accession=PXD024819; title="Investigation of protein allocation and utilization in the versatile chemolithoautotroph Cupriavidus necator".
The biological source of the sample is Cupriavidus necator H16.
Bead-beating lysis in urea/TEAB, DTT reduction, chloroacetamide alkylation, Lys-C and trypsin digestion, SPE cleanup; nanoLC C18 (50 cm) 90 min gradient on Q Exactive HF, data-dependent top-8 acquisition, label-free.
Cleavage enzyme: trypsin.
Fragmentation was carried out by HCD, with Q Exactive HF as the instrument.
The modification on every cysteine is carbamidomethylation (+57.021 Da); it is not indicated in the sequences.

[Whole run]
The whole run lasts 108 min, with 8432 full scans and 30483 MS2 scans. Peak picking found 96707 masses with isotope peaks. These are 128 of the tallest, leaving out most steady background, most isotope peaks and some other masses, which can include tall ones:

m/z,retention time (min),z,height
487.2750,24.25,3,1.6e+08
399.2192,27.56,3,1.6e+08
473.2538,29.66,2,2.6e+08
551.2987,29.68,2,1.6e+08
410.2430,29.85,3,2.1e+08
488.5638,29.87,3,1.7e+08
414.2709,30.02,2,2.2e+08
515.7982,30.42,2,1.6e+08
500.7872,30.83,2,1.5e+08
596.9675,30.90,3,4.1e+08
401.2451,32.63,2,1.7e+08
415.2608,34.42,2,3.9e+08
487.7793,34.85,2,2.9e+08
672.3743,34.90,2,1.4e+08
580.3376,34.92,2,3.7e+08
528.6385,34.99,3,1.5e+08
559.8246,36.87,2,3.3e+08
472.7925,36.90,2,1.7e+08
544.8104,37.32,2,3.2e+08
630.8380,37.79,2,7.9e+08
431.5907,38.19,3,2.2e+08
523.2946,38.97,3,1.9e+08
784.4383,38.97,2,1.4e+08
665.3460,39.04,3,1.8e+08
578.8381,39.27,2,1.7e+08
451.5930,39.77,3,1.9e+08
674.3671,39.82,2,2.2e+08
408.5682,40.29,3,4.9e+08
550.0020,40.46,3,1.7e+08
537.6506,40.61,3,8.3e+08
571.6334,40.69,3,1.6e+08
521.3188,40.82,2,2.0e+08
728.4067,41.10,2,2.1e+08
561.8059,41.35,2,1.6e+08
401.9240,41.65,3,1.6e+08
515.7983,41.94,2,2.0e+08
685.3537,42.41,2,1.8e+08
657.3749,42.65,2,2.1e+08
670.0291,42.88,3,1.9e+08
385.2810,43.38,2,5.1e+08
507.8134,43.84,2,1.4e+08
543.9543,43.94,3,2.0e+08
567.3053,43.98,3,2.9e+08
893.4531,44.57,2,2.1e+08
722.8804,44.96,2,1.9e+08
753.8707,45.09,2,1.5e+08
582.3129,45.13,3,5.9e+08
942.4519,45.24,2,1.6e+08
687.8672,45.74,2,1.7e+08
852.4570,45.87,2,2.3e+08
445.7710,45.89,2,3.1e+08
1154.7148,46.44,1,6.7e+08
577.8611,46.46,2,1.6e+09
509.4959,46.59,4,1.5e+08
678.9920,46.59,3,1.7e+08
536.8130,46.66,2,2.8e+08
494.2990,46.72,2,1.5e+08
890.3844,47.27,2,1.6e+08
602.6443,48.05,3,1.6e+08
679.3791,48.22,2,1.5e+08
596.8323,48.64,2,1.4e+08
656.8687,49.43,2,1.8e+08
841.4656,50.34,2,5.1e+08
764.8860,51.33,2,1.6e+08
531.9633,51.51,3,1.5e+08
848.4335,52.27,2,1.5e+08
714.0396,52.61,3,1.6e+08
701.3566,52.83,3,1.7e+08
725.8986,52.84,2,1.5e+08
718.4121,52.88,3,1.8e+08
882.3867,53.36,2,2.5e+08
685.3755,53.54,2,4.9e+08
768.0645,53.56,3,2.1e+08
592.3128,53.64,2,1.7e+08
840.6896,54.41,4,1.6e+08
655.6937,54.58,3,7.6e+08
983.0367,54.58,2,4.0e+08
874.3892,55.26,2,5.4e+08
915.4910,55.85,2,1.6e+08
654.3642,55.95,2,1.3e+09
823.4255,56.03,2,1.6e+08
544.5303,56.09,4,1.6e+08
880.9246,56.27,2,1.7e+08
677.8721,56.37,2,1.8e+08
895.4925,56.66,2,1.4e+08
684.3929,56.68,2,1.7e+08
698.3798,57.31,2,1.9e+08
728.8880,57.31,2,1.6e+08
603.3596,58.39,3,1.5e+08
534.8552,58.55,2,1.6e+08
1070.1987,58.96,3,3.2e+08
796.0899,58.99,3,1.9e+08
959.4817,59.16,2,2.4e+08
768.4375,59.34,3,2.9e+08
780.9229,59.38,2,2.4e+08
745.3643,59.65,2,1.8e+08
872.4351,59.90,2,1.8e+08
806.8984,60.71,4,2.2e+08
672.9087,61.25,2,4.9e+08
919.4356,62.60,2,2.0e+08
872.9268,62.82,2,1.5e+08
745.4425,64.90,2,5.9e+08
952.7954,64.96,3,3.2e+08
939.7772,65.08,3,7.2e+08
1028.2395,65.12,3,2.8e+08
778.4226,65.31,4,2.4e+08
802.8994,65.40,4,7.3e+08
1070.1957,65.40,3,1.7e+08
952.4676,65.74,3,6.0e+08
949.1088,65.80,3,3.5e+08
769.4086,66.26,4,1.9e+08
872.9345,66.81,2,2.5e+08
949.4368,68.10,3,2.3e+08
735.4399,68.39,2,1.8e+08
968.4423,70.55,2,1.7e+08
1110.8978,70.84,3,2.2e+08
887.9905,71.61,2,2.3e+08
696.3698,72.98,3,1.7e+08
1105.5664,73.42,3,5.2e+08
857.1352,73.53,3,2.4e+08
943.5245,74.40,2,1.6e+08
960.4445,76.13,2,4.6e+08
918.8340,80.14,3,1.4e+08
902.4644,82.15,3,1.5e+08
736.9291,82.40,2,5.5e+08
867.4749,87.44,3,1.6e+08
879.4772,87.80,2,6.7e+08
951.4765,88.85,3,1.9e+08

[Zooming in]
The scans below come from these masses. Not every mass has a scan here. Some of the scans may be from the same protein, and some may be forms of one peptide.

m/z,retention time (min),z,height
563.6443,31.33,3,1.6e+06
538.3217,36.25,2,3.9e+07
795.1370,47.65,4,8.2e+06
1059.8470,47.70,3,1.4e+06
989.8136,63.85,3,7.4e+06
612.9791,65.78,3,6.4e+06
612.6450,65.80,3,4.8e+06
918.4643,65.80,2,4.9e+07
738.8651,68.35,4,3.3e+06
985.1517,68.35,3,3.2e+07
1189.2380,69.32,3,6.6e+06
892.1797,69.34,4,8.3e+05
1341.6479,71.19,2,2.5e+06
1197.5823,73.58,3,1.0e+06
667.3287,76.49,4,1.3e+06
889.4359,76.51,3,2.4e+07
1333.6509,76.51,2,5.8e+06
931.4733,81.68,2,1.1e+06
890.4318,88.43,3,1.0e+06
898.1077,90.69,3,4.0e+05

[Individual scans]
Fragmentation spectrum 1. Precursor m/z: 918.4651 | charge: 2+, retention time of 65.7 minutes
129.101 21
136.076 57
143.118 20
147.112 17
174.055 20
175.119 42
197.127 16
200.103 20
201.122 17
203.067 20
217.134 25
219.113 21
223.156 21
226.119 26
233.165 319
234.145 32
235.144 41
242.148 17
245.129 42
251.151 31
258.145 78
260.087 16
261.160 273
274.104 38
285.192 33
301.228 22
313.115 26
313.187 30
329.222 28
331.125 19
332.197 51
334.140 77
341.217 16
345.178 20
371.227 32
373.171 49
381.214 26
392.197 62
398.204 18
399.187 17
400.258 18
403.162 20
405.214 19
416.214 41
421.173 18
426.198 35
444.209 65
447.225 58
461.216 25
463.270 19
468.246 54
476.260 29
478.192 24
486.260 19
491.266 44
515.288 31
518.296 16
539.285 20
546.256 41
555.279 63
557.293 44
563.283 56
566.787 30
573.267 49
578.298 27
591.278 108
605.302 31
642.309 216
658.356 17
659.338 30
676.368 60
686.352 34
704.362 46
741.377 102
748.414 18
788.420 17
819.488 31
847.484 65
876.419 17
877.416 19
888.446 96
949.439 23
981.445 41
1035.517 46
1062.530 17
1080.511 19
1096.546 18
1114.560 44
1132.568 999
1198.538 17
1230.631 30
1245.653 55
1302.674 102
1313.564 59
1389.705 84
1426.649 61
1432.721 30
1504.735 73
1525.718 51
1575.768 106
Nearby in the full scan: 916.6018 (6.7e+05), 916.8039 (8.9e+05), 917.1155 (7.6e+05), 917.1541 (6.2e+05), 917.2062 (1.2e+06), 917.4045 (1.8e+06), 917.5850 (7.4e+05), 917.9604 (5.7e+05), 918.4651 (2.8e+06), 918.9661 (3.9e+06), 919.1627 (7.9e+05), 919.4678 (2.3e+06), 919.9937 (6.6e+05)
Top candidate: LFADSGLPFFVSSSFSK
Probability correct: 0.99
Source protein: Aminotransferase (tyrB1, Q0KCH9)
Peak assignments: 1132.568 is y10, 233.165 is a2, 261.160 is b2, 642.309 is y6, 591.278 is b6, 1575.768 is y15, 1302.674 is y12, 741.377 is y7, 888.446 is y8, 1389.705 is y13, 258.145 is internal SGL, 334.140 is internal FAD, 1504.735 is y14, 555.279 is y5, 392.197 is internal PFF, 676.368 is a7, 447.225 is b4, 563.283 is a6, 1245.653 is y11, 468.246 is y4, 332.197 is b3, 373.171 is internal DSGL, 573.267 is b6-H2O, 704.362 is b7, 1035.517 is y9, 1114.560 is y10-H2O, 491.266 is internal PFFV, 245.129 is internal PF, 274.104 is internal ADS, 686.352 is b7-H2O, 234.145 is y2, 566.787 is y10^2+, 578.298 is internal PFFVS, 381.214 is y3, 217.134 is internal PF-CO, 129.101 is y1-H2O, 219.113 is internal FA, 203.067 is internal DS, 331.125 is internal ADSG, 421.173 is internal FADS, 147.112 is y1, 260.087 is internal DSG

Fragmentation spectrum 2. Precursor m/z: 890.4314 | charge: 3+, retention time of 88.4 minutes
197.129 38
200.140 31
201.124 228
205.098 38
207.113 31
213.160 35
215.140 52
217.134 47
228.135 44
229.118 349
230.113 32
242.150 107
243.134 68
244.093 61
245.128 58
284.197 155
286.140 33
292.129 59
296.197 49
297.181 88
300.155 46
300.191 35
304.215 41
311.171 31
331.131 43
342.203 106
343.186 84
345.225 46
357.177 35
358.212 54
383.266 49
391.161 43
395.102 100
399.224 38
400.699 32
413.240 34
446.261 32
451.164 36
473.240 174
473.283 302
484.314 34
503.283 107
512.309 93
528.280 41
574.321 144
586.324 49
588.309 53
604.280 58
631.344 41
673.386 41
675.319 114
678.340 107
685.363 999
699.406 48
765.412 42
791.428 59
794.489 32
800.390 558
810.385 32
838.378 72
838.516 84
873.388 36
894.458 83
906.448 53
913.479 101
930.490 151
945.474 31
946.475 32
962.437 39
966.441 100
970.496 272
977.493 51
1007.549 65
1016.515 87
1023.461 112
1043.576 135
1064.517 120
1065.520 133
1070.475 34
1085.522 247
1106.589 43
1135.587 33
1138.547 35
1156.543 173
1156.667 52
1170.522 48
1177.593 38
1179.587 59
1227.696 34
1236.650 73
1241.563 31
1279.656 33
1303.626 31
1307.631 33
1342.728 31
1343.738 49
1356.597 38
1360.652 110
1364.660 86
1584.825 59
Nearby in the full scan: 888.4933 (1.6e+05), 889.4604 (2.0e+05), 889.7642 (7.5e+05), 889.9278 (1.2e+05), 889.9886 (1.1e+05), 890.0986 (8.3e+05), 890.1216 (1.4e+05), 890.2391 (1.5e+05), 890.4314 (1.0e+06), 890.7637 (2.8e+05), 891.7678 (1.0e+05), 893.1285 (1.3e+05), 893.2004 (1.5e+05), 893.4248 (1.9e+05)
Top candidate: N(+0.98)LIPFLDMAYQGFADGIDPDGAAVR as its M+2 isotope
Probability correct: 0.90
Source protein: Aminotransferase (tyrB1, Q0KCH9)
Peak assignments: 685.363 is y7, 800.390 is y8, 229.118 is b2, 473.283 is y5, 970.496 is y10, 1085.522 is y11, 201.124 is a2, 473.240 is internal PFLD, 675.319 is internal PFLDMA, 1360.652 is y14, 242.150 is internal AAV, 342.203 is b3, 913.479 is y9, 1016.515 is b9, 1364.660 is b12, 343.186 is y7^2+, 244.093 is internal ADG, 1179.587 is b10, 292.129 is internal YQ, 245.128 is internal PF, 604.280 is internal PFLDM, 358.212 is internal IPF, 588.309 is y6, 586.324 is b5, 699.406 is b6, 217.134 is internal PF-CO, 345.225 is y3, 391.161 is internal GFAD, 205.098 is internal GF, 357.177 is internal ADGI, 1138.547 is y12-H2O, 286.140 is internal DGI, 1307.631 is b11, 400.699 is y8^2+, 946.475 is b8 isotope, 1303.626 is y13, 945.474 is b8

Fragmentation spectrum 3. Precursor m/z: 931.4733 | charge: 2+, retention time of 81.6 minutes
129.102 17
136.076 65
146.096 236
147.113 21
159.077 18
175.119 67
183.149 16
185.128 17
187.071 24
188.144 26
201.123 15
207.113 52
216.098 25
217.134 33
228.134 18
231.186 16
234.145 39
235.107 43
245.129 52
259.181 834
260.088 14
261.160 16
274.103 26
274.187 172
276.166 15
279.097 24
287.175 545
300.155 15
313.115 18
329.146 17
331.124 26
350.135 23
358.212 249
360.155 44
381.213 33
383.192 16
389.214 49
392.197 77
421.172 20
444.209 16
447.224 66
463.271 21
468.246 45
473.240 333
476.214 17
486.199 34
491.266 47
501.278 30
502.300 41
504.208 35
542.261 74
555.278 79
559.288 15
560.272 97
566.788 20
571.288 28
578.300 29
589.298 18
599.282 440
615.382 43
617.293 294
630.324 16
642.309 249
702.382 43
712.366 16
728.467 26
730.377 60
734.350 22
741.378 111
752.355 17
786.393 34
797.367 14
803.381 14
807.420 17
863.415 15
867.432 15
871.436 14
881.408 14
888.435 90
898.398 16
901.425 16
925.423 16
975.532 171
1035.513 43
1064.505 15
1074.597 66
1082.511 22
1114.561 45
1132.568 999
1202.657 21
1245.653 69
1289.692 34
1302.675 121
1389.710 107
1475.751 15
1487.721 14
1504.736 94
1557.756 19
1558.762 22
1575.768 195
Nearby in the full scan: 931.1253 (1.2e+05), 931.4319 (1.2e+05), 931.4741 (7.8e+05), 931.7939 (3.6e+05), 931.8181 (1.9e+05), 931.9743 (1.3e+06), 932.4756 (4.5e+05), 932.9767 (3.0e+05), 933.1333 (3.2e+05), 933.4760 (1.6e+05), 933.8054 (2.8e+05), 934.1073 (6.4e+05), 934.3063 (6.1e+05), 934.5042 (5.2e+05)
Relative to scan 1, the neutral mass is about 26.02 Da heavier. Shared peaks include that scan's y9, y10, y10^2+, y11, y12, y13, y14 and y15. Shifted by that mass: that scan's b2 to 287.175, b3 to 358.212, b4 to 473.240, b6 to 617.293, b7 to 730.377.
Top candidate: (+26.02)-LFADSGLPFFVSSSFSK
Probability correct: 0.85
Source protein: Aminotransferase (tyrB1, Q0KCH9)
Peak assignments: 1132.568 is y10, 259.181 is a2, 287.175 is b2, 599.282 is b6-H2O, 473.240 is b4, 617.293 is b6, 358.212 is b3, 642.309 is y6, 1575.768 is y15, 1302.675 is y12, 741.378 is y7, 1389.710 is y13, 560.272 is b5, 1504.736 is y14, 555.278 is y5, 392.197 is internal PFF, 542.261 is b5-H2O, 1245.653 is y11, 730.377 is b7, 207.113 is internal SF-CO, 245.129 is internal PF, 491.266 is internal PFFV, 1114.561 is y10-H2O, 468.246 is y4, 1035.513 is y9, 235.107 is internal SF, 702.382 is a7, 234.145 is y2, 381.213 is y3, 217.134 is internal PF-CO, 578.300 is internal PFFVS, 274.103 is internal ADS, 331.124 is internal ADSG, 187.071 is internal AD, 1558.762 is y15-H2O isotope, 147.113 is y1, 566.788 is y10^2+, 421.172 is internal FADS, 1557.756 is y15-H2O, 159.077 is internal AD-CO, 589.298 is a6, 129.102 is y1-H2O, 712.366 is b7-H2O, 260.088 is internal DSG

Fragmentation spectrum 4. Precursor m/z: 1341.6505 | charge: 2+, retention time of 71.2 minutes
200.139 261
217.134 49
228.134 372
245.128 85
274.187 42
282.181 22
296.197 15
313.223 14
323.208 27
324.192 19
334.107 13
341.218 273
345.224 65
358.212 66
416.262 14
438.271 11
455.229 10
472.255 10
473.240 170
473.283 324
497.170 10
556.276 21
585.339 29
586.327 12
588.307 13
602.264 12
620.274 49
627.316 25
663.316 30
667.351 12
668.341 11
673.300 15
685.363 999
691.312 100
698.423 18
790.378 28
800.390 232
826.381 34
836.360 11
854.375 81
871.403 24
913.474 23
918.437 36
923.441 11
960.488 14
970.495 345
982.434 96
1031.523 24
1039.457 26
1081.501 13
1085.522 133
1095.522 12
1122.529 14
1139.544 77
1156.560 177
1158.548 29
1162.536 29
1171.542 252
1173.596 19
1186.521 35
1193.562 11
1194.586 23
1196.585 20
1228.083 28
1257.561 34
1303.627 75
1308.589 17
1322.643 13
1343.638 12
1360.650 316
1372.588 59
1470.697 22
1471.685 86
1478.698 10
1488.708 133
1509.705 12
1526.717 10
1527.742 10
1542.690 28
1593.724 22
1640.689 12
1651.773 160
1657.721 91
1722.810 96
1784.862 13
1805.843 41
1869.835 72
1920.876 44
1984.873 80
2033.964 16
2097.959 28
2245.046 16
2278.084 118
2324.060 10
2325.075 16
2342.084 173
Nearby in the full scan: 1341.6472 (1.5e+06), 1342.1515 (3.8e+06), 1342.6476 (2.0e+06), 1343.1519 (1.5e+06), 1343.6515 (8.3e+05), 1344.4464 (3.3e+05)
Top candidate: NLIPFLDM(+15.99)AYQGFADGIDPDGAAVR
Probability correct: 0.99
Source protein: Aminotransferase (tyrB1, Q0KCH9)
Peak assignments: 685.363 is y7, 228.134 is b2, 970.495 is y10, 473.283 is y5, 1360.650 is y14, 341.218 is b3, 200.139 is a2, 1171.542 is y22^2+, 800.390 is y8, 1156.560 is y12, 2342.084 is y22, 473.240 is internal PFLD, 1651.773 is y16, 1085.522 is y11, 1488.708 is y15, 2278.084 is y22-CH4SO, 691.312 is internal PFLDM(+15.99)A, 1722.810 is y17, 1471.685 is y15-NH3, 245.128 is internal PF, 1984.873 is y19, 1139.544 is y22-CH4SO^2+, 1303.627 is y13, 1869.835 is y18, 358.212 is internal IPF, 345.224 is y3, 217.134 is internal PF-CO, 620.274 is internal PFLDM(+15.99), 1920.876 is y19-CH4SO, 274.187 is y2, 1805.843 is y18-CH4SO, 585.339 is b5, 1162.536 is y22-H2O^2+, 2097.959 is y20, 1228.083 is y23^2+, 323.208 is b3-H2O, 1031.523 is b9, 1194.586 is b10, 913.474 is y9, 1470.697 is y15-H2O, 324.192 is b3-NH3, 698.423 is b6, 2325.075 is y22-H2O isotope, 2033.964 is y20-CH4SO, 313.223 is a3, 416.262 is y4, 960.488 is b8, 1322.643 is b11, 588.307 is y6, 334.107 is internal DM(+15.99)A, 1509.705 is b13-NH3, 667.351 is y7-H2O, 438.271 is b4, 668.341 is y7-NH3, 2324.060 is y22-H2O, 497.170 is internal DM(+15.99)AY

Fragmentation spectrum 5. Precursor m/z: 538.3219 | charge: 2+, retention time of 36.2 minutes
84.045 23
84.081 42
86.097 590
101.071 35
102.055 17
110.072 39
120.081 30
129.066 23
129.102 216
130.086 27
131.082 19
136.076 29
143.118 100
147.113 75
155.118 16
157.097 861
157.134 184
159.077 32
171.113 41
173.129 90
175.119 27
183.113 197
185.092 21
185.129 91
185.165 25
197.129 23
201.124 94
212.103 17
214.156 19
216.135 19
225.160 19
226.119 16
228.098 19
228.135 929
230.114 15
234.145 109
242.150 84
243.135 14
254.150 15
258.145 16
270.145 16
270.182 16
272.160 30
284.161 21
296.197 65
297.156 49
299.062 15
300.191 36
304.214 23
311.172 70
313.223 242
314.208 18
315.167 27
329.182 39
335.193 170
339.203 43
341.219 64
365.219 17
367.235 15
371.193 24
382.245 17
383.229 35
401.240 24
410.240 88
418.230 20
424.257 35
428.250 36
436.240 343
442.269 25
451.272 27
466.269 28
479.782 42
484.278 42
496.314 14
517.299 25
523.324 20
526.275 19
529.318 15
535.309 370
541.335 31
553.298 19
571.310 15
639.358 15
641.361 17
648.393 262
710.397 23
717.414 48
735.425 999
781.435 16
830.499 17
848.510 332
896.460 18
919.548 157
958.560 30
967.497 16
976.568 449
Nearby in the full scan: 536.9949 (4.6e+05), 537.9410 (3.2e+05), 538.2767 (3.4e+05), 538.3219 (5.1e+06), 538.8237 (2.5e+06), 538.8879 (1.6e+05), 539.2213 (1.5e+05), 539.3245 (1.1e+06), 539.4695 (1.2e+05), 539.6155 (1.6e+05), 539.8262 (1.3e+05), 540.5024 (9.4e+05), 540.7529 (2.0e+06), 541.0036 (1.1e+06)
Top candidate: VGALSIVTTSK
Probability correct: 0.99
Source protein: Aminotransferase (tyrB1, Q0KCH9)
Peak assignments: 735.425 is y7, 228.135 is b3, 157.097 is b2, 86.097 is immonium L/I, 976.568 is y10, 535.309 is y5, 436.240 is y4, 848.510 is y8, 648.393 is y6, 313.223 is a4, 129.102 is a2, 183.113 is internal LS-H2O, 157.134 is internal AL-CO, 335.193 is y3, 919.548 is y9, 234.145 is y2, 201.124 is internal LS, 185.129 is internal AL, 173.129 is internal LS-CO, 410.240 is b5-H2O, 242.150 is internal GAL, 147.113 is y1, 296.197 is internal LSI-H2O, 341.219 is b4, 717.414 is y7-H2O, 84.081 is immonium K-NH3, 479.782 is y10-H2O^2+, 329.182 is internal GALS, 300.191 is internal SIV, 428.250 is b5, 101.071 is internal GA-CO, 541.335 is b6, 272.160 is internal ALS, 958.560 is y10-H2O, 130.086 is y1-NH3, 451.272 is y9-H2O^2+, 517.299 is y5-H2O, 401.240 is internal SIVT, 129.066 is internal GA, 418.230 is y4-H2O, 523.324 is b6-H2O, 216.135 is y2-H2O, 314.208 is internal LSI, 830.499 is y8-H2O, 254.150 is internal ALS-H2O, 529.318 is p-H2O^2+

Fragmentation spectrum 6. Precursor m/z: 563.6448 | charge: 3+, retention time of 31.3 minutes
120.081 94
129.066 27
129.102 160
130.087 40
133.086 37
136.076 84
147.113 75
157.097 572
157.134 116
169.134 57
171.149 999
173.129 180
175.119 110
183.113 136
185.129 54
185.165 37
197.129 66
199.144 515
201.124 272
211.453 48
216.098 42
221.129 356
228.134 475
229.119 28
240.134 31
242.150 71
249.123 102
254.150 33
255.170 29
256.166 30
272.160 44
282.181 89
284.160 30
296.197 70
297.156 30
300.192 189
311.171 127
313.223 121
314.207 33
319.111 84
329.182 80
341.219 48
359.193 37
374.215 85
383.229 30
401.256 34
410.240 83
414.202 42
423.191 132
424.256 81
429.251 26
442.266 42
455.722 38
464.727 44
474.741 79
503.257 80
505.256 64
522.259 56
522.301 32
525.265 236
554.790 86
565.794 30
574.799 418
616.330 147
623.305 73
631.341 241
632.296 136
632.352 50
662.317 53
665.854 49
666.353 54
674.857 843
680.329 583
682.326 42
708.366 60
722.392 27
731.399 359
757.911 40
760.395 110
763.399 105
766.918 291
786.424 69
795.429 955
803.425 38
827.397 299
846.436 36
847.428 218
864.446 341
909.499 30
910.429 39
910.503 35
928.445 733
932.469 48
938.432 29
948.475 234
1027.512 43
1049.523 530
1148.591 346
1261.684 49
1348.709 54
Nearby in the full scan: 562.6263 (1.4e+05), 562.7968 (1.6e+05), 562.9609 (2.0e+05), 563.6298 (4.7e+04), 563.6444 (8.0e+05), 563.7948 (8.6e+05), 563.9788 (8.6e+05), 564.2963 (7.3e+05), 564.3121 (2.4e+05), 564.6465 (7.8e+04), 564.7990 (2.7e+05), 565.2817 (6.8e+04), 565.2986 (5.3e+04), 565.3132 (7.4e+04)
Compared with scan 5, the neutral mass is about 613.28 Da heavier. Recurring here: scan 5's b2, b3 and b4. Moved by the same mass: scan 5's y1 to 760.395 (y6 here), y2 to 847.428 (y7 here), y3 to 948.475 (y8 here), y4 to 1049.523 (y9 here), y5 to 1148.591 (y10 here).
Top candidate: VGALSIVTTSKEEAQR
Probability correct: 0.99
Source protein: Aminotransferase (tyrB1, Q0KCH9)
Peak assignments: 795.429 is y15^2+, 674.857 is y12^2+, 157.097 is b2, 1049.523 is y9, 228.134 is b3, 574.799 is y10^2+, 731.399 is y13^2+, 1148.591 is y10, 766.918 is y14^2+, 201.124 is internal LS, 631.341 is y11^2+, 525.265 is y9^2+, 948.475 is y8, 847.428 is y7, 300.192 is internal SIV, 173.129 is internal LS-CO, 129.102 is a2, 632.296 is y5, 183.113 is internal LS-H2O, 313.223 is a4, 157.134 is internal AL-CO, 175.119 is y1, 760.395 is y6, 282.181 is internal SIV-H2O, 374.215 is y3, 410.240 is b5-H2O, 503.257 is y4, 329.182 is internal GALS, 474.741 is y8^2+, 242.150 is internal GAL, 296.197 is internal LSI-H2O, 786.424 is y15-H2O^2+, 185.129 is internal AL, 666.353 is y12-H2O^2+ isotope, 1348.709 is y12, 1261.684 is y11, 665.854 is y12-H2O^2+, 341.219 is b4, 272.160 is internal ALS, 757.911 is b15^2+, 314.207 is internal LSI, 254.150 is internal ALS-H2O, 565.794 is y10-H2O^2+, 129.066 is internal GA, 722.392 is y13-H2O^2+

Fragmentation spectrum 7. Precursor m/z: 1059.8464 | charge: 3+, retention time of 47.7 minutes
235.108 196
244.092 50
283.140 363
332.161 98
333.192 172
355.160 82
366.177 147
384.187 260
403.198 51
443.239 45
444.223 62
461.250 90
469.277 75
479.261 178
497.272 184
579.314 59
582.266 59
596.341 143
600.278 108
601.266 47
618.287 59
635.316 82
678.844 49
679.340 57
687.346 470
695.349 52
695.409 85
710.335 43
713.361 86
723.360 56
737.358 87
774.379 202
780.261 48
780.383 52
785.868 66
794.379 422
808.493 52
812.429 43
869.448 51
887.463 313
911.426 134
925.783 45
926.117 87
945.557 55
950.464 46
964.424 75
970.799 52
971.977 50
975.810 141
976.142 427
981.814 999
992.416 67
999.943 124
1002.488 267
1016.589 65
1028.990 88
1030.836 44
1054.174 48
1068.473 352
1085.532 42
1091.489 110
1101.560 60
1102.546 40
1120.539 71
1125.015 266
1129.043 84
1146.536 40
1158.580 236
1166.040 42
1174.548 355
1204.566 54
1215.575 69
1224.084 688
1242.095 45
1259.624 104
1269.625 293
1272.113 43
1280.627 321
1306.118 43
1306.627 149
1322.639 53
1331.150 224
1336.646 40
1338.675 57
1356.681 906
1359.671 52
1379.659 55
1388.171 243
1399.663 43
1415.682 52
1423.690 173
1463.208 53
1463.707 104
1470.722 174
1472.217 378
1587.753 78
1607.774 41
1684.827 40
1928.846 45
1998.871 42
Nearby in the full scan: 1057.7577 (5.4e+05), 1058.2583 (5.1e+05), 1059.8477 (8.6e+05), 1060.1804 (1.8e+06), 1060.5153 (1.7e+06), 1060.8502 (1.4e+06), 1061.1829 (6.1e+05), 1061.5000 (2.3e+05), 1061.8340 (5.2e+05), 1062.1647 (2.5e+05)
Top candidate: SFPANTIVVLHACCHNPTGVDLSPEQWK
Probability correct: 0.99
Source protein: Aminotransferase (tyrB1, Q0KCH9)
Peak assignments: 981.814 is y26^3+, 1356.681 is y12, 1224.084 is y21^2+, 687.346 is y5, 1472.217 is y26^2+, 283.140 is internal PAN, 1174.548 is y20^2+, 1068.473 is y18^2+, 1280.627 is y22^2+, 887.463 is y7, 1002.488 is y8, 1125.015 is y19^2+, 384.187 is internal PANT, 1388.171 is y24^2+, 1158.580 is y10, 1331.150 is y23^2+, 774.379 is y6, 235.108 is b2, 497.272 is internal PANTI, 1470.722 is y13, 1423.690 is y25^2+, 333.192 is y2, 596.341 is internal PANTIV, 911.426 is b16^2+, 999.943 is y17^2+, 600.278 is b6-H2O, 1259.624 is y11, 1463.707 is y26-NH3^2+, 332.161 is b3, 461.250 is y3, 713.361 is b7-H2O, 355.160 is internal PEQ, 964.424 is y16^2+, 1215.575 is y21-NH3^2+, 444.223 is y3-NH3, 1101.560 is y9, 618.287 is b6, 679.340 is y12^2+ isotope, 1338.675 is y12-H2O, 1379.659 is y24-NH3^2+, 1322.639 is y23-NH3^2+, 1463.208 is y26-H2O^2+, 403.198 is b4, 869.448 is y7-H2O, 678.844 is y12^2+, 1054.174 is p-NH3^3+, 601.266 is b6-NH3, 443.239 is y3-H2O, 1030.836 is y27^3+, 812.429 is b8-H2O, 1272.113 is y22-NH3^2+, 1998.871 is y17, 1166.040 is y20-NH3^2+, 1607.774 is y14

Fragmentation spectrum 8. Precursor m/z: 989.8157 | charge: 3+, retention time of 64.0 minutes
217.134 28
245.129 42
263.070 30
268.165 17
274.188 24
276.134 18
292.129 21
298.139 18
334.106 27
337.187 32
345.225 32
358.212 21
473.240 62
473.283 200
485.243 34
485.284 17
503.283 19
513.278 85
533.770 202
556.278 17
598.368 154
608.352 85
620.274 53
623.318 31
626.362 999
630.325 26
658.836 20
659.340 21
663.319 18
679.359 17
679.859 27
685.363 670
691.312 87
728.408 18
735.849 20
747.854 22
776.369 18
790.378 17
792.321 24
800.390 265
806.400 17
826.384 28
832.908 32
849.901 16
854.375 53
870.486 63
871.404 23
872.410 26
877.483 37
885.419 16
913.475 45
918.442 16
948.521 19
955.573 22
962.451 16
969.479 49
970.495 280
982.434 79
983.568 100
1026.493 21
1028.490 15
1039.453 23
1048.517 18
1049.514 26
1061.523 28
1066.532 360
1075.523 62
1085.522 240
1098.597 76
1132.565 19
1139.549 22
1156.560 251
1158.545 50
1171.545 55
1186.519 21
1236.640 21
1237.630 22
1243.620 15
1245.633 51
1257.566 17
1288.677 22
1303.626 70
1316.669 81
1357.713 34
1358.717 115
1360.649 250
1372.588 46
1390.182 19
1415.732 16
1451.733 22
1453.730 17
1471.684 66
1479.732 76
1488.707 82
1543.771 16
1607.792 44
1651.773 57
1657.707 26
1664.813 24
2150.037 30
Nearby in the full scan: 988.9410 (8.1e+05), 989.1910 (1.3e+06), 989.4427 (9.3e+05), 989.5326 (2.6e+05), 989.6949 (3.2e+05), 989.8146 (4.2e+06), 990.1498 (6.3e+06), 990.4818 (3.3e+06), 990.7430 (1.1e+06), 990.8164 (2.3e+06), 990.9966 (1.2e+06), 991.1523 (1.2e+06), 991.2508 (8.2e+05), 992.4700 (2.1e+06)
Against scan 4, the neutral mass is about 285.14 Da heavier. Recurring here: scan 4's y10, y11, y12, y13, y14, y15, y16 and y22^2+. Shifted by that mass: that scan's b2 to 513.278 (b4 here), b3 to 626.362 (b5 here), b5 to 870.486 (b7 here), b6 to 983.568 (b8 here), b8 to 1245.633 (b10 here).
Top candidate: ERNLIPFLDM(+15.99)AYQGFADGIDPDGAAVR
Probability correct: 0.99
Source protein: Aminotransferase (tyrB1, Q0KCH9)
Peak assignments: 626.362 is b5, 685.363 is y7, 970.495 is y10, 800.390 is y8, 1156.560 is y12, 1360.649 is y14, 1085.522 is y11, 473.283 is y5, 598.368 is a5, 983.568 is b8, 691.312 is internal PFLDM(+15.99)A, 608.352 is b5-H2O, 513.278 is b4, 1488.707 is y15, 1316.669 is b11, 1098.597 is b9, 1479.732 is b12, 1303.626 is y13, 1471.684 is y15-NH3, 870.486 is b7, 473.240 is internal PFLD, 1075.523 is b19-H2O^2+, 1651.773 is y16, 1171.545 is y22^2+, 620.274 is internal PFLDM(+15.99), 1245.633 is b10, 913.475 is y9, 1607.792 is b13, 245.129 is internal PF, 832.908 is b14^2+, 345.225 is y3, 623.318 is b10^2+, 2150.037 is b19-H2O, 263.070 is internal DM(+15.99), 826.384 is y16^2+, 217.134 is internal PF-CO, 334.106 is internal DM(+15.99)A, 274.188 is y2, 1664.813 is b14, 1139.549 is y22-CH4SO^2+, 1451.733 is a12, 955.573 is a8, 1288.677 is a11, 659.340 is b11^2+ isotope, 292.129 is internal YQ, 358.212 is internal IPF, 658.836 is b11^2+, 735.849 is y15-H2O^2+, 276.134 is internal GFA, 485.284 is a4, 1415.732 is b12-CH4SO

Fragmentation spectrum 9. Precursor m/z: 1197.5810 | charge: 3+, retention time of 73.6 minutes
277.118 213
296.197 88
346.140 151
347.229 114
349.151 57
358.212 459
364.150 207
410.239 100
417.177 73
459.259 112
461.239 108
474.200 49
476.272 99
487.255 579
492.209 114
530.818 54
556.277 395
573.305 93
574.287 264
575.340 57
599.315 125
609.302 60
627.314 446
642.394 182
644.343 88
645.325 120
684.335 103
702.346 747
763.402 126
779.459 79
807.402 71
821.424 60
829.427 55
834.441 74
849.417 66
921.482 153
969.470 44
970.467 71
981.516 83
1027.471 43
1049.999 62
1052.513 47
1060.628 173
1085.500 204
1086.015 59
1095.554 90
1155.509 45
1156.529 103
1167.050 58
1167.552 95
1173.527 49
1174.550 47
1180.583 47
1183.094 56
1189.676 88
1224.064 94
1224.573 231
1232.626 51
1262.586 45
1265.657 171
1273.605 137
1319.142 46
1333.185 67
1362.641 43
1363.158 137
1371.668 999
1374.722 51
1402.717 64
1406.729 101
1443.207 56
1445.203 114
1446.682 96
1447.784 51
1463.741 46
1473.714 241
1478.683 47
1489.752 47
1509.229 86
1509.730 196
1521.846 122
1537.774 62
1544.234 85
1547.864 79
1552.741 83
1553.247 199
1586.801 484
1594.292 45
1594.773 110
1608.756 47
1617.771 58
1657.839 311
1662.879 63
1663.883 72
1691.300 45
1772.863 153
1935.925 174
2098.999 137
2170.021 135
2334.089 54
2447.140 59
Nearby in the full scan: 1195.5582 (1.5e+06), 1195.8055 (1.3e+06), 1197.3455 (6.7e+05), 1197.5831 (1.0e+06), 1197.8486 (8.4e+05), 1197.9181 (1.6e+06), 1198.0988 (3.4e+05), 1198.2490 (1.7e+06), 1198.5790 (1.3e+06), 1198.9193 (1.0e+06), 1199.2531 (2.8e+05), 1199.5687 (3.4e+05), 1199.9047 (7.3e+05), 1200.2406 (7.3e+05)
Top candidate: (+26.02)-ALFESAGFPVVNYAYYDAPSHGLNFAGMVESLK
Probability correct: 0.90
Source protein: Aminotransferase (tyrB1, Q0KCH9)
Peak assignments: 1371.668 is y25^2+, 702.346 is b7, 487.255 is b4, 1586.801 is y15, 358.212 is b3, 627.314 is b6-H2O, 556.277 is b5-H2O, 1657.839 is y16, 574.287 is b5, 1473.714 is y27^2+, 1224.573 is y22^2+ isotope, 277.118 is internal FE, 364.150 is internal FES, 1553.247 is y29^2+ isotope, 1509.730 is y28^2+ isotope, 1935.925 is y18, 1265.657 is y12, 1772.863 is y17, 346.140 is internal FES-H2O, 1363.158 is y25-NH3^2+, 2098.999 is y19, 1273.605 is y23^2+, 2170.021 is y20, 763.402 is y7, 645.325 is b6, 1445.203 is y26^2+, 347.229 is y3, 459.259 is a4, 684.335 is b7-H2O, 410.239 is internal PVVN, 476.272 is y4, 1167.552 is y21^2+ isotope, 1224.064 is y22^2+, 573.305 is internal PVVNY, 1095.554 is y10, 644.343 is internal PVVNYA, 296.197 is internal PVV, 1509.229 is y28^2+, 1544.234 is y29-NH3^2+, 1552.741 is y29^2+, 981.516 is y9, 834.441 is y8, 417.177 is internal GMVE, 849.417 is b8, 1402.717 is y13, 1049.999 is y19^2+, 821.424 is a8, 2447.140 is y22, 1167.050 is y21^2+, 575.340 is y5, 349.151 is internal NYA, 829.427 is y16^2+, 1608.756 is y30-NH3^2+, 1489.752 is y14

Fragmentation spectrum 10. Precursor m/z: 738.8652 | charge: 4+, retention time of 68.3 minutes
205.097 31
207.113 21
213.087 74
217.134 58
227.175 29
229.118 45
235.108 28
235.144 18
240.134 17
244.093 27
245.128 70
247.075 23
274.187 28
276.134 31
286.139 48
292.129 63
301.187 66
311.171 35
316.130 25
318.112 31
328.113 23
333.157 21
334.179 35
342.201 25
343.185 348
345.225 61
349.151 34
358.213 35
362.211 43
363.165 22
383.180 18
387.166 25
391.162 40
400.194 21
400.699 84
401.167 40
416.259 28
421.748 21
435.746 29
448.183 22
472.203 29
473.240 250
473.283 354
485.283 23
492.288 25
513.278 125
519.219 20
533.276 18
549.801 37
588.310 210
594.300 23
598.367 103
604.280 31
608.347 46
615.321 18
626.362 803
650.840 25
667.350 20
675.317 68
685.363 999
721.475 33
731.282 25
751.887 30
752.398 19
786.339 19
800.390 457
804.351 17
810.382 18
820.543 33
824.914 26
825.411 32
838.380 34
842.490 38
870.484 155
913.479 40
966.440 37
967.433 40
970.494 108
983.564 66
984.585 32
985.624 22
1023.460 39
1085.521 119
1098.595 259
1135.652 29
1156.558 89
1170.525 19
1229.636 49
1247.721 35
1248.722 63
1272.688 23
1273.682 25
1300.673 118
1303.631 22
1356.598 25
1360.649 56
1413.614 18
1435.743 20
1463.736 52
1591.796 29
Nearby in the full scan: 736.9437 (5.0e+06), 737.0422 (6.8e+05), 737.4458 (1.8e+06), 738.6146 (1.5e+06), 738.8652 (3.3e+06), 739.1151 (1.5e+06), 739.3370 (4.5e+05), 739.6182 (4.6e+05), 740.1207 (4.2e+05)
Top candidate: ERNLIPFLDMAYQGFADGIDPDGAAVR as its M+1 isotope
Probability correct: 0.99
Source protein: Aminotransferase (tyrB1, Q0KCH9)
Peak assignments: 685.363 is y7, 626.362 is b5, 800.390 is y8, 473.283 is y5, 343.185 is y7^2+, 1098.595 is b9, 473.240 is internal PFLD, 588.310 is y6, 870.484 is b7, 513.278 is b4, 1085.521 is y11, 1300.673 is b11, 970.494 is y10, 598.367 is a5, 1156.558 is y12, 400.699 is y8^2+, 213.087 is internal DP, 245.128 is internal PF, 675.317 is internal PFLDMA, 983.564 is b8, 292.129 is internal YQ, 345.225 is y3, 217.134 is internal PF-CO, 1360.649 is y14, 1463.736 is b12, 1229.636 is b10, 286.139 is internal DGI, 608.347 is b5-H2O, 229.118 is internal LD, 362.211 is b6^2+, 913.479 is y9, 401.167 is internal DGID, 391.162 is internal GFAD, 842.490 is a7, 549.801 is b9^2+, 358.213 is internal IPF, 334.179 is y7-H2O^2+, 349.151 is internal YQG, 825.411 is b14^2+ isotope, 318.112 is internal DMA, 276.134 is internal GFA, 604.280 is internal PFLDM, 205.097 is internal GF, 435.746 is b7^2+, 227.175 is internal LI, 1591.796 is b13, 235.108 is internal AY, 416.259 is y4, 274.187 is y2, 244.093 is internal ADG, 824.914 is b14^2+, 492.288 is b8^2+, 650.840 is b11^2+, 485.283 is a4, 328.113 is internal DPD, 247.075 is internal DM, 1303.631 is y13, 363.165 is internal AYQ, 333.157 is internal QGF, 400.194 is b3, 207.113 is internal AY-CO, 1435.743 is a12, 667.350 is y7-H2O, 615.321 is b10^2+

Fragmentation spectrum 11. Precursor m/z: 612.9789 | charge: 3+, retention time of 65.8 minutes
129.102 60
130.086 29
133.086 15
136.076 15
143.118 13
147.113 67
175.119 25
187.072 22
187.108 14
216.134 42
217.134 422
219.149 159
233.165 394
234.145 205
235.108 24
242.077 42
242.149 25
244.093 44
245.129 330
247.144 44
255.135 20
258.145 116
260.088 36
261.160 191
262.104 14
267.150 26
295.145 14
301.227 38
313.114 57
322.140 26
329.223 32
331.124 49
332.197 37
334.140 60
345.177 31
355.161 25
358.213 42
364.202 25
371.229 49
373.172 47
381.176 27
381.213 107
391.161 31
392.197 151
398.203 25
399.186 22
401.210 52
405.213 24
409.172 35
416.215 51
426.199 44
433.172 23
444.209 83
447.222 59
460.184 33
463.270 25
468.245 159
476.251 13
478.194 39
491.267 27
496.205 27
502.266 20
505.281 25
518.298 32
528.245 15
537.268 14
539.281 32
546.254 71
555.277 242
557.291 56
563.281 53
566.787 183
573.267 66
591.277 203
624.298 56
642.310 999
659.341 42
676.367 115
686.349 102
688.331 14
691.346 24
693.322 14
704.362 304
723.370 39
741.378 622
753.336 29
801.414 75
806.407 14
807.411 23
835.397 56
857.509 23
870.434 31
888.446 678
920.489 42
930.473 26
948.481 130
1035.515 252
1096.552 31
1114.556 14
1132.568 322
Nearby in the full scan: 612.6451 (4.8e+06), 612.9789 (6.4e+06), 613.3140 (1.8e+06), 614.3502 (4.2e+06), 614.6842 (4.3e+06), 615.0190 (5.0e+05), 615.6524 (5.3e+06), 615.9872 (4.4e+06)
Top candidate: LFADSGLPFFVSSSFSK as its M+1 isotope
Probability correct: 0.99
Source protein: Aminotransferase (tyrB1, Q0KCH9)
Peak assignments: 642.310 is y6, 888.446 is y8, 741.378 is y7, 217.134 is internal PF-CO, 233.165 is a2, 245.129 is internal PF, 1132.568 is y10, 704.362 is b7, 1035.515 is y9, 555.277 is y5, 234.145 is y2, 591.277 is b6, 261.160 is b2, 566.787 is y10^2+, 468.245 is y4, 219.149 is internal FV-CO, 392.197 is internal PFF, 948.481 is b9, 258.145 is internal SGL, 676.367 is a7, 381.213 is y3, 686.349 is b7-H2O, 801.414 is b8, 147.113 is y1, 573.267 is b6-H2O, 334.140 is internal FAD, 129.102 is y1-H2O, 447.222 is b4, 624.298 is y6-H2O, 563.281 is a6, 331.124 is internal ADSG, 373.172 is internal DSGL, 244.093 is internal SSS-H2O, 247.144 is internal FV, 358.213 is internal LPF, 216.134 is y2-H2O, 242.077 is internal DSG-H2O, 920.489 is a9, 723.370 is y7-H2O, 332.197 is b3, 260.088 is internal DSG, 409.172 is internal SSSF, 870.434 is y8-H2O, 130.086 is y1-NH3, 491.267 is internal PFFV, 267.150 is internal FF-CO, 322.140 is internal SSF, 930.473 is b9-H2O, 505.281 is internal LPFF, 235.108 is internal SF, 187.072 is internal AD, 295.145 is internal FF, 1114.556 is y10-H2O, 187.108 is internal VS, 537.268 is y5-H2O, 262.104 is internal SSS

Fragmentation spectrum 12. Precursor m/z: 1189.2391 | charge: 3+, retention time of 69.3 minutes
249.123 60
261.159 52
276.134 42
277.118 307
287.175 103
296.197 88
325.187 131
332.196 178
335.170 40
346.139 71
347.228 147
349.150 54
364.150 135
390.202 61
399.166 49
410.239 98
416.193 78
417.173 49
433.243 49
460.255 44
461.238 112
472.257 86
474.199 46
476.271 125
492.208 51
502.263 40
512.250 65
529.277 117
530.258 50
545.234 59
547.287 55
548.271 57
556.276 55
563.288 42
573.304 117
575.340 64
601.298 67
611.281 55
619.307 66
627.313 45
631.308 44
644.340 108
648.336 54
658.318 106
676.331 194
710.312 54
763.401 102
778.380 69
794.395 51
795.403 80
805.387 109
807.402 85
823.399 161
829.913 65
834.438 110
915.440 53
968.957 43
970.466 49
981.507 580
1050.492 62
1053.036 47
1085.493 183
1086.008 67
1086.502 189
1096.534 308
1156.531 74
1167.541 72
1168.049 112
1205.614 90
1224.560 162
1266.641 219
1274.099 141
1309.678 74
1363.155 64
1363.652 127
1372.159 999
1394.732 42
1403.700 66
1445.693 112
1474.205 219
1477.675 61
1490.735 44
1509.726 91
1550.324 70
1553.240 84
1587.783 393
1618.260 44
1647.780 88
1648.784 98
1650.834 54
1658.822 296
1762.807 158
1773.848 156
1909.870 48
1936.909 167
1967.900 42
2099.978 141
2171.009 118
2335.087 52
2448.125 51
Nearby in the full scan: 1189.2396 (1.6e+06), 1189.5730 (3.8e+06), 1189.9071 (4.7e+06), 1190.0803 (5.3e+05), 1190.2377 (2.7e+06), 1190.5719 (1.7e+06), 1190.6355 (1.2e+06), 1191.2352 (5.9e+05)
Relative to scan 9, the neutral mass is about 25.03 Da lighter. Shared peaks include that scan's y3, y4, y5, y7, y8 and y9.
Top candidate: ALFESAGFPVVNYAYYDAPSHGLN(+0.98)FAGMVESLK
Probability correct: 0.99
Source protein: Aminotransferase (tyrB1, Q0KCH9)
Peak assignments: 1372.159 is y25^2+, 981.507 is y9, 1587.783 is y15, 1096.534 is y10, 277.118 is internal FE, 1658.822 is y16, 1474.205 is y27^2+, 1266.641 is y12, 676.331 is b7, 332.196 is b3, 1936.909 is y18, 1224.560 is y22^2+, 823.399 is b8, 1773.848 is y17, 347.228 is y3, 2099.978 is y19, 1274.099 is y23^2+, 364.150 is internal FES, 1363.652 is y25-NH3^2+, 476.271 is y4, 2171.009 is y20, 573.304 is internal PVVNY, 1168.049 is y21^2+ isotope, 461.238 is b4, 1445.693 is y26^2+, 834.438 is y8, 805.387 is b8-H2O, 644.340 is internal PVVNYA, 658.318 is b7-H2O, 763.401 is y7, 410.239 is internal PVVN, 1509.726 is y28^2+, 296.197 is internal PVV, 1553.240 is y29^2+, 795.403 is a8, 1167.541 is y21^2+, 346.139 is internal FES-H2O, 601.298 is b6-H2O, 1086.008 is y20^2+, 1403.700 is y13, 619.307 is b6, 829.913 is y16^2+, 575.340 is y5, 1363.155 is y25-H2O^2+, 1050.492 is y19^2+, 390.202 is internal LFE, 249.123 is internal FE-CO, 548.271 is b5, 648.336 is a7, 349.150 is internal NYA, 261.159 is internal LF, 794.395 is y15^2+, 2448.125 is y22, 530.258 is b5-H2O, 433.243 is a4, 1490.735 is y14, 968.957 is y18^2+, 276.134 is internal AGF

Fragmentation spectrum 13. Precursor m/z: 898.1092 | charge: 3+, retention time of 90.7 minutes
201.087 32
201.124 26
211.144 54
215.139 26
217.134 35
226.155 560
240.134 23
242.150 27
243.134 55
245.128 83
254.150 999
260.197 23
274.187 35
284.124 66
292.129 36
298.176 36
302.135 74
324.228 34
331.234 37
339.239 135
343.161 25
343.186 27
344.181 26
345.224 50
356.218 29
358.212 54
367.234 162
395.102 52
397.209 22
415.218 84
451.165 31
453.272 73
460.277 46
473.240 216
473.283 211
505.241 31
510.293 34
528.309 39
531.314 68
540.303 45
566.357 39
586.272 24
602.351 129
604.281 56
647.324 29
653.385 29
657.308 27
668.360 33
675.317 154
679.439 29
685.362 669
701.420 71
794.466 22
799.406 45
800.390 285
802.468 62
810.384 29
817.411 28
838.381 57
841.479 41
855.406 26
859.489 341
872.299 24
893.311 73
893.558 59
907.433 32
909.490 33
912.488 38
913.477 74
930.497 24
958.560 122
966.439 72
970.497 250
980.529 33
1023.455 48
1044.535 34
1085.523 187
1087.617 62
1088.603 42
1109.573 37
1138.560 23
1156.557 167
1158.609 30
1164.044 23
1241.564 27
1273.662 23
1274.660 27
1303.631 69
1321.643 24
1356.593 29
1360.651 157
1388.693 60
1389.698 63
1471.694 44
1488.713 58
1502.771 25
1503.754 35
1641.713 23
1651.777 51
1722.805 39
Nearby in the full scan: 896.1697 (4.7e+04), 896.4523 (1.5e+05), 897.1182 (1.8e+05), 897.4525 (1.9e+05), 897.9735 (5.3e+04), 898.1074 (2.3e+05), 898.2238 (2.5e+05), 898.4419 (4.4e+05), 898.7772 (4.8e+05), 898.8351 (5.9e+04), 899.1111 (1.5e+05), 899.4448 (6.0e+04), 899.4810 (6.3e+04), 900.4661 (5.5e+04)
Compared with scan 4, the neutral mass is about 10.02 Da heavier. Shared peaks include that scan's y8, y9, y11, y12, y13, y14, y15 and y16.
Top candidate: (+26.02)-NLIPFLDMAYQGFADGIDPDGAAVR
Probability correct: 0.90
Source protein: Aminotransferase (tyrB1, Q0KCH9)
Peak assignments: 254.150 is b2, 685.362 is y7, 226.155 is a2, 800.390 is y8, 473.240 is internal PFLD, 473.283 is y5, 1085.523 is y11, 1156.557 is y12, 367.234 is b3, 1360.651 is y14, 675.317 is internal PFLDMA, 339.239 is a3, 245.128 is internal PF, 913.477 is y9, 1303.631 is y13, 1389.698 is b12, 1488.713 is y15, 604.281 is internal PFLDM, 211.144 is internal IP, 358.212 is internal IPF, 1651.777 is y16, 345.224 is y3, 1471.694 is y15-NH3, 1722.805 is b15, 292.129 is internal YQ, 274.187 is y2, 217.134 is internal PF-CO, 324.228 is internal LIP, 343.186 is y7^2+, 242.150 is internal AAV

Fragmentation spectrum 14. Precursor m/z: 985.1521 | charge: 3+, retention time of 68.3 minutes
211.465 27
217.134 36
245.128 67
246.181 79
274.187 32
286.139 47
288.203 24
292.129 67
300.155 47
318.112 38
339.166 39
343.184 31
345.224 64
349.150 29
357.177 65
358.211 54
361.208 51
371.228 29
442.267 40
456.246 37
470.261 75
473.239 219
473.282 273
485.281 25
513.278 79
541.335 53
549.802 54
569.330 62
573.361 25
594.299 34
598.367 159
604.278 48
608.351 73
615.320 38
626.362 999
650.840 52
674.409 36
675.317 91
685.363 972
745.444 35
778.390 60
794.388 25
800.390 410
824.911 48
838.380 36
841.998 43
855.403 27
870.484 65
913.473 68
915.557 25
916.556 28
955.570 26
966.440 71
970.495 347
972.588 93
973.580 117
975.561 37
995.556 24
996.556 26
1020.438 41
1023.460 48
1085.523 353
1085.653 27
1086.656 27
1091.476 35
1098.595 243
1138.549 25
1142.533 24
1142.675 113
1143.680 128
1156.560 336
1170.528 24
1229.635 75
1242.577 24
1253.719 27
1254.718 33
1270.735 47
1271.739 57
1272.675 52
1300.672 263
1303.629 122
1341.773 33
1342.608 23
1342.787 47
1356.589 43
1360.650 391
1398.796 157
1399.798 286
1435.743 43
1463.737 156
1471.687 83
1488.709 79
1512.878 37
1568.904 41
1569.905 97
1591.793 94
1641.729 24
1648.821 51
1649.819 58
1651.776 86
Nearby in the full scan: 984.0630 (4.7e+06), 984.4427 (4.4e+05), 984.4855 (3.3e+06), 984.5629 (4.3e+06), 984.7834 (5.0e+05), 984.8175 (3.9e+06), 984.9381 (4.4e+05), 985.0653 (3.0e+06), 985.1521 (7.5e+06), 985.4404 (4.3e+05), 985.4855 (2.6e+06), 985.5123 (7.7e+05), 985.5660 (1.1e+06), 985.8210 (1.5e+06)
Top candidate: ERNLIPFLDMAYQGFADGIDPDGAAVR as its M+2 isotope
Probability correct: 0.99
Source protein: Aminotransferase (tyrB1, Q0KCH9)
Peak assignments: 626.362 is b5, 685.363 is y7, 800.390 is y8, 1360.650 is y14, 1085.523 is y11, 970.495 is y10, 1156.560 is y12, 473.282 is y5, 1300.672 is b11, 1098.595 is b9, 473.239 is internal PFLD, 598.367 is a5, 1463.737 is b12, 1303.629 is y13, 1591.793 is b13, 675.317 is internal PFLDMA, 1651.776 is y16, 1471.687 is y15-NH3, 1488.709 is y15, 513.278 is b4, 1229.635 is b10, 608.351 is b5-H2O, 913.473 is y9, 245.128 is internal PF, 292.129 is internal YQ, 870.484 is b7, 357.177 is internal ADGI, 345.224 is y3, 1649.819 is b14 isotope, 358.211 is internal IPF, 549.802 is b9^2+, 1272.675 is a11, 650.840 is b11^2+, 1648.821 is b14, 604.278 is internal PFLDM, 824.911 is b14^2+, 286.139 is internal DGI, 1435.743 is a12, 318.112 is internal DMA, 615.320 is b10^2+, 217.134 is internal PF-CO, 274.187 is y2, 343.184 is y7^2+, 349.150 is internal YQG, 485.281 is a4, 1138.549 is y12-H2O

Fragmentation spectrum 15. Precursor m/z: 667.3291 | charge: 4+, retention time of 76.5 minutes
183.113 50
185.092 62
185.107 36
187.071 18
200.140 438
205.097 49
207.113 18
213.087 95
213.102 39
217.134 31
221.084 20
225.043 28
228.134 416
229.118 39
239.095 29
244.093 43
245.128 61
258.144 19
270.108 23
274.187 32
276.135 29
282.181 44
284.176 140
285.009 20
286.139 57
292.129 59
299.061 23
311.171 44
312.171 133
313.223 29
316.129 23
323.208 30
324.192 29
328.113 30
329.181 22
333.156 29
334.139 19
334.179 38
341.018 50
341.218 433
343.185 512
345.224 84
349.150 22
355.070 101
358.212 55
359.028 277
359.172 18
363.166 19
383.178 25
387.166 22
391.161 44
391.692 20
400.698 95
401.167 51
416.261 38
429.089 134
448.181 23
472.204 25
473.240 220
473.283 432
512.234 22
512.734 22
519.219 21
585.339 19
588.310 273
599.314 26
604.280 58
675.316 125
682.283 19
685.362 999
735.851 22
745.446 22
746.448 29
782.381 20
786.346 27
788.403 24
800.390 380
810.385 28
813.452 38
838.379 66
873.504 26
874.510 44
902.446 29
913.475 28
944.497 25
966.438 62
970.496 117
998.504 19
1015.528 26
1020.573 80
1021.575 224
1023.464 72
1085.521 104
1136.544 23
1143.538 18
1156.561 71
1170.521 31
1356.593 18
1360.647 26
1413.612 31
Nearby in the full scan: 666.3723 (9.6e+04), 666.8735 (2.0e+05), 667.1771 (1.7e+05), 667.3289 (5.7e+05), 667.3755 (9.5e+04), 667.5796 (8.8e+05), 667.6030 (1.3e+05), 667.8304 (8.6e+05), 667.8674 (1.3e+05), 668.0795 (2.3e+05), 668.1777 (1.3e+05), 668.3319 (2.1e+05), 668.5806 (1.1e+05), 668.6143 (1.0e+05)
Against scan 4, the neutral mass is about 16.00 Da lighter. Recurring here: scan 4's y6, y7, y8, y9, y10, y11, y12 and y14. Moved by the same mass: that scan's b8 to 944.497, b9 to 1015.528.
Top candidate: NLIPFLDMAYQGFADGIDPDGAAVR
Probability correct: 0.99
Source protein: Aminotransferase (tyrB1, Q0KCH9)
Peak assignments: 685.362 is y7, 343.185 is y7^2+, 200.140 is a2, 341.218 is b3, 473.283 is y5, 228.134 is b2, 800.390 is y8, 588.310 is y6, 473.240 is internal PFLD, 675.316 is internal PFLDMA, 970.496 is y10, 1085.521 is y11, 213.087 is internal DP, 400.698 is y8^2+, 345.224 is y3, 1156.561 is y12, 185.092 is internal DP-CO, 245.128 is internal PF, 292.129 is internal YQ, 604.280 is internal PFLDM, 286.139 is internal DGI, 358.212 is internal IPF, 401.167 is internal DGID, 205.097 is internal GF, 391.161 is internal GFAD, 244.093 is internal ADG, 229.118 is internal LD, 813.452 is b7, 334.179 is y7-H2O^2+, 416.261 is y4, 274.187 is y2, 217.134 is internal PF-CO, 323.208 is b3-H2O, 328.113 is internal DPD, 276.135 is internal GFA, 333.156 is internal QGF, 324.192 is b3-NH3, 313.223 is a3, 913.475 is y9, 1015.528 is b9, 1360.647 is y14, 944.497 is b8, 270.108 is internal PDG, 349.150 is internal YQG, 735.851 is y15-H2O^2+, 391.692 is y8-H2O^2+, 782.381 is y8-H2O, 998.504 is b9-NH3, 585.339 is b5, 334.139 is internal FAD, 363.166 is internal AYQ, 187.071 is internal AD

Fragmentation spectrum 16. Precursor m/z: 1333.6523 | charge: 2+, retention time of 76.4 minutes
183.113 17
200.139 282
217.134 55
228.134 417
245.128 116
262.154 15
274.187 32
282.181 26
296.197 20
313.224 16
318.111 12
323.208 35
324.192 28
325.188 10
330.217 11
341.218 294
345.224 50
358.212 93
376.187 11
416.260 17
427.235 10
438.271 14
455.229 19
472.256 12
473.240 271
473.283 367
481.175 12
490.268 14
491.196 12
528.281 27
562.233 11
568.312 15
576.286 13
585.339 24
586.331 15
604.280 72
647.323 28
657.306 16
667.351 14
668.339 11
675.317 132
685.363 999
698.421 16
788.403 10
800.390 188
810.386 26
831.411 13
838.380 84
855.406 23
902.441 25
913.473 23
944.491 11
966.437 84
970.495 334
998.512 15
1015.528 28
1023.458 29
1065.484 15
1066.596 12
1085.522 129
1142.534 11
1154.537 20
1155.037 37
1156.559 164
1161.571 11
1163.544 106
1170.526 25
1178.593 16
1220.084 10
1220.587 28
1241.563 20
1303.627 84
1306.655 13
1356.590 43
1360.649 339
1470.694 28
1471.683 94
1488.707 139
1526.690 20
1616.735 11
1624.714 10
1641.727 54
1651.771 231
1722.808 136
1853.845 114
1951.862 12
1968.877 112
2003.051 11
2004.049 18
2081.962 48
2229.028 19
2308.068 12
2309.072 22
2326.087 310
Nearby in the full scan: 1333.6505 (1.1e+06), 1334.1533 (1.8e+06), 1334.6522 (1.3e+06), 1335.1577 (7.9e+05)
The same neutral mass as scan 15, at another charge and at about the same time. Shared peaks include scan 15's y5, y7, y8, y9, y10, y11, y12 and y14.
Top candidate: NLIPFLDMAYQGFADGIDPDGAAVR
Probability correct: 0.99
Source protein: Aminotransferase (tyrB1, Q0KCH9)
Peak assignments: 685.363 is y7, 228.134 is b2, 473.283 is y5, 1360.649 is y14, 970.495 is y10, 2326.087 is y22, 341.218 is b3, 200.139 is a2, 473.240 is internal PFLD, 1651.771 is y16, 800.390 is y8, 1156.559 is y12, 1488.707 is y15, 1722.808 is y17, 675.317 is internal PFLDMA, 1085.522 is y11, 245.128 is internal PF, 1853.845 is y18, 1968.877 is y19, 1163.544 is y22^2+, 1471.683 is y15-NH3, 358.212 is internal IPF, 1303.627 is y13, 604.280 is internal PFLDM, 217.134 is internal PF-CO, 345.224 is y3, 2081.962 is y20, 1155.037 is y22-NH3^2+, 323.208 is b3-H2O, 274.187 is y2, 324.192 is b3-NH3, 1015.528 is b9, 1220.587 is y23^2+ isotope, 1470.694 is y15-H2O, 585.339 is b5, 913.473 is y9, 2309.072 is y22-NH3, 1154.537 is y22-H2O^2+, 2229.028 is y21, 416.260 is y4, 698.421 is b6, 313.224 is a3, 1178.593 is b10, 568.312 is b5-NH3, 667.351 is y7-H2O, 438.271 is b4, 1306.655 is b11, 481.175 is internal DMAY, 2308.068 is y22-H2O, 1951.862 is y19-NH3, 318.111 is internal DMA, 1161.571 is b10-NH3, 376.187 is internal FLD, 944.491 is b8, 668.339 is y7-NH3, 1220.084 is y23^2+

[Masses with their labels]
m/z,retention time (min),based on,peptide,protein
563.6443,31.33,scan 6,VGALSIVTTSKEEAQR,tyrB1
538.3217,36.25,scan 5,VGALSIVTTSK,tyrB1
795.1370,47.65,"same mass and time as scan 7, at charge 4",SFPANTIVVLHACCHNPTGVDLSPEQWK,tyrB1
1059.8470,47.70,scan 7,SFPANTIVVLHACCHNPTGVDLSPEQWK,tyrB1
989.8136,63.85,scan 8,ERNLIPFLDM(+15.99)AYQGFADGIDPDGAAVR,tyrB1
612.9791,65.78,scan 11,LFADSGLPFFVSSSFSK as its M+1 isotope,tyrB1
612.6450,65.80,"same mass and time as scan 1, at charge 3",LFADSGLPFFVSSSFSK,tyrB1
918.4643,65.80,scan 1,LFADSGLPFFVSSSFSK,tyrB1
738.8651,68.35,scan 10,ERNLIPFLDMAYQGFADGIDPDGAAVR as its M+1 isotope,tyrB1
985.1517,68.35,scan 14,ERNLIPFLDMAYQGFADGIDPDGAAVR as its M+2 isotope,tyrB1
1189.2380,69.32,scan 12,ALFESAGFPVVNYAYYDAPSHGLN(+0.98)FAGMVESLK,tyrB1
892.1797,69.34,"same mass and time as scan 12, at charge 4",ALFESAGFPVVNYAYYDAPSHGLN(+0.98)FAGMVESLK,tyrB1
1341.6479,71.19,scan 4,NLIPFLDM(+15.99)AYQGFADGIDPDGAAVR,tyrB1
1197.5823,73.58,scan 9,(+26.02)-ALFESAGFPVVNYAYYDAPSHGLNFAGMVESLK,tyrB1
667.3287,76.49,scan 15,NLIPFLDMAYQGFADGIDPDGAAVR,tyrB1
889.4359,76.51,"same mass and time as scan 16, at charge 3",NLIPFLDMAYQGFADGIDPDGAAVR,tyrB1
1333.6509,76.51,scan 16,NLIPFLDMAYQGFADGIDPDGAAVR,tyrB1
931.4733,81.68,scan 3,(+26.02)-LFADSGLPFFVSSSFSK,tyrB1
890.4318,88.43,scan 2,N(+0.98)LIPFLDMAYQGFADGIDPDGAAVR as its M+2 isotope,tyrB1
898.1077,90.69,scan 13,(+26.02)-NLIPFLDMAYQGFADGIDPDGAAVR,tyrB1

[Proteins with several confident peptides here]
- Scans 1, 2, 3, 4, 5, 6, 7, 8, 9, 10, 11, 12, 13, 14, 15 and 16: 7 peptides of Aminotransferase (tyrB1, Q0KCH9). These scans cover residues 137-197, 205-248 and 257-272 of its 398 residues.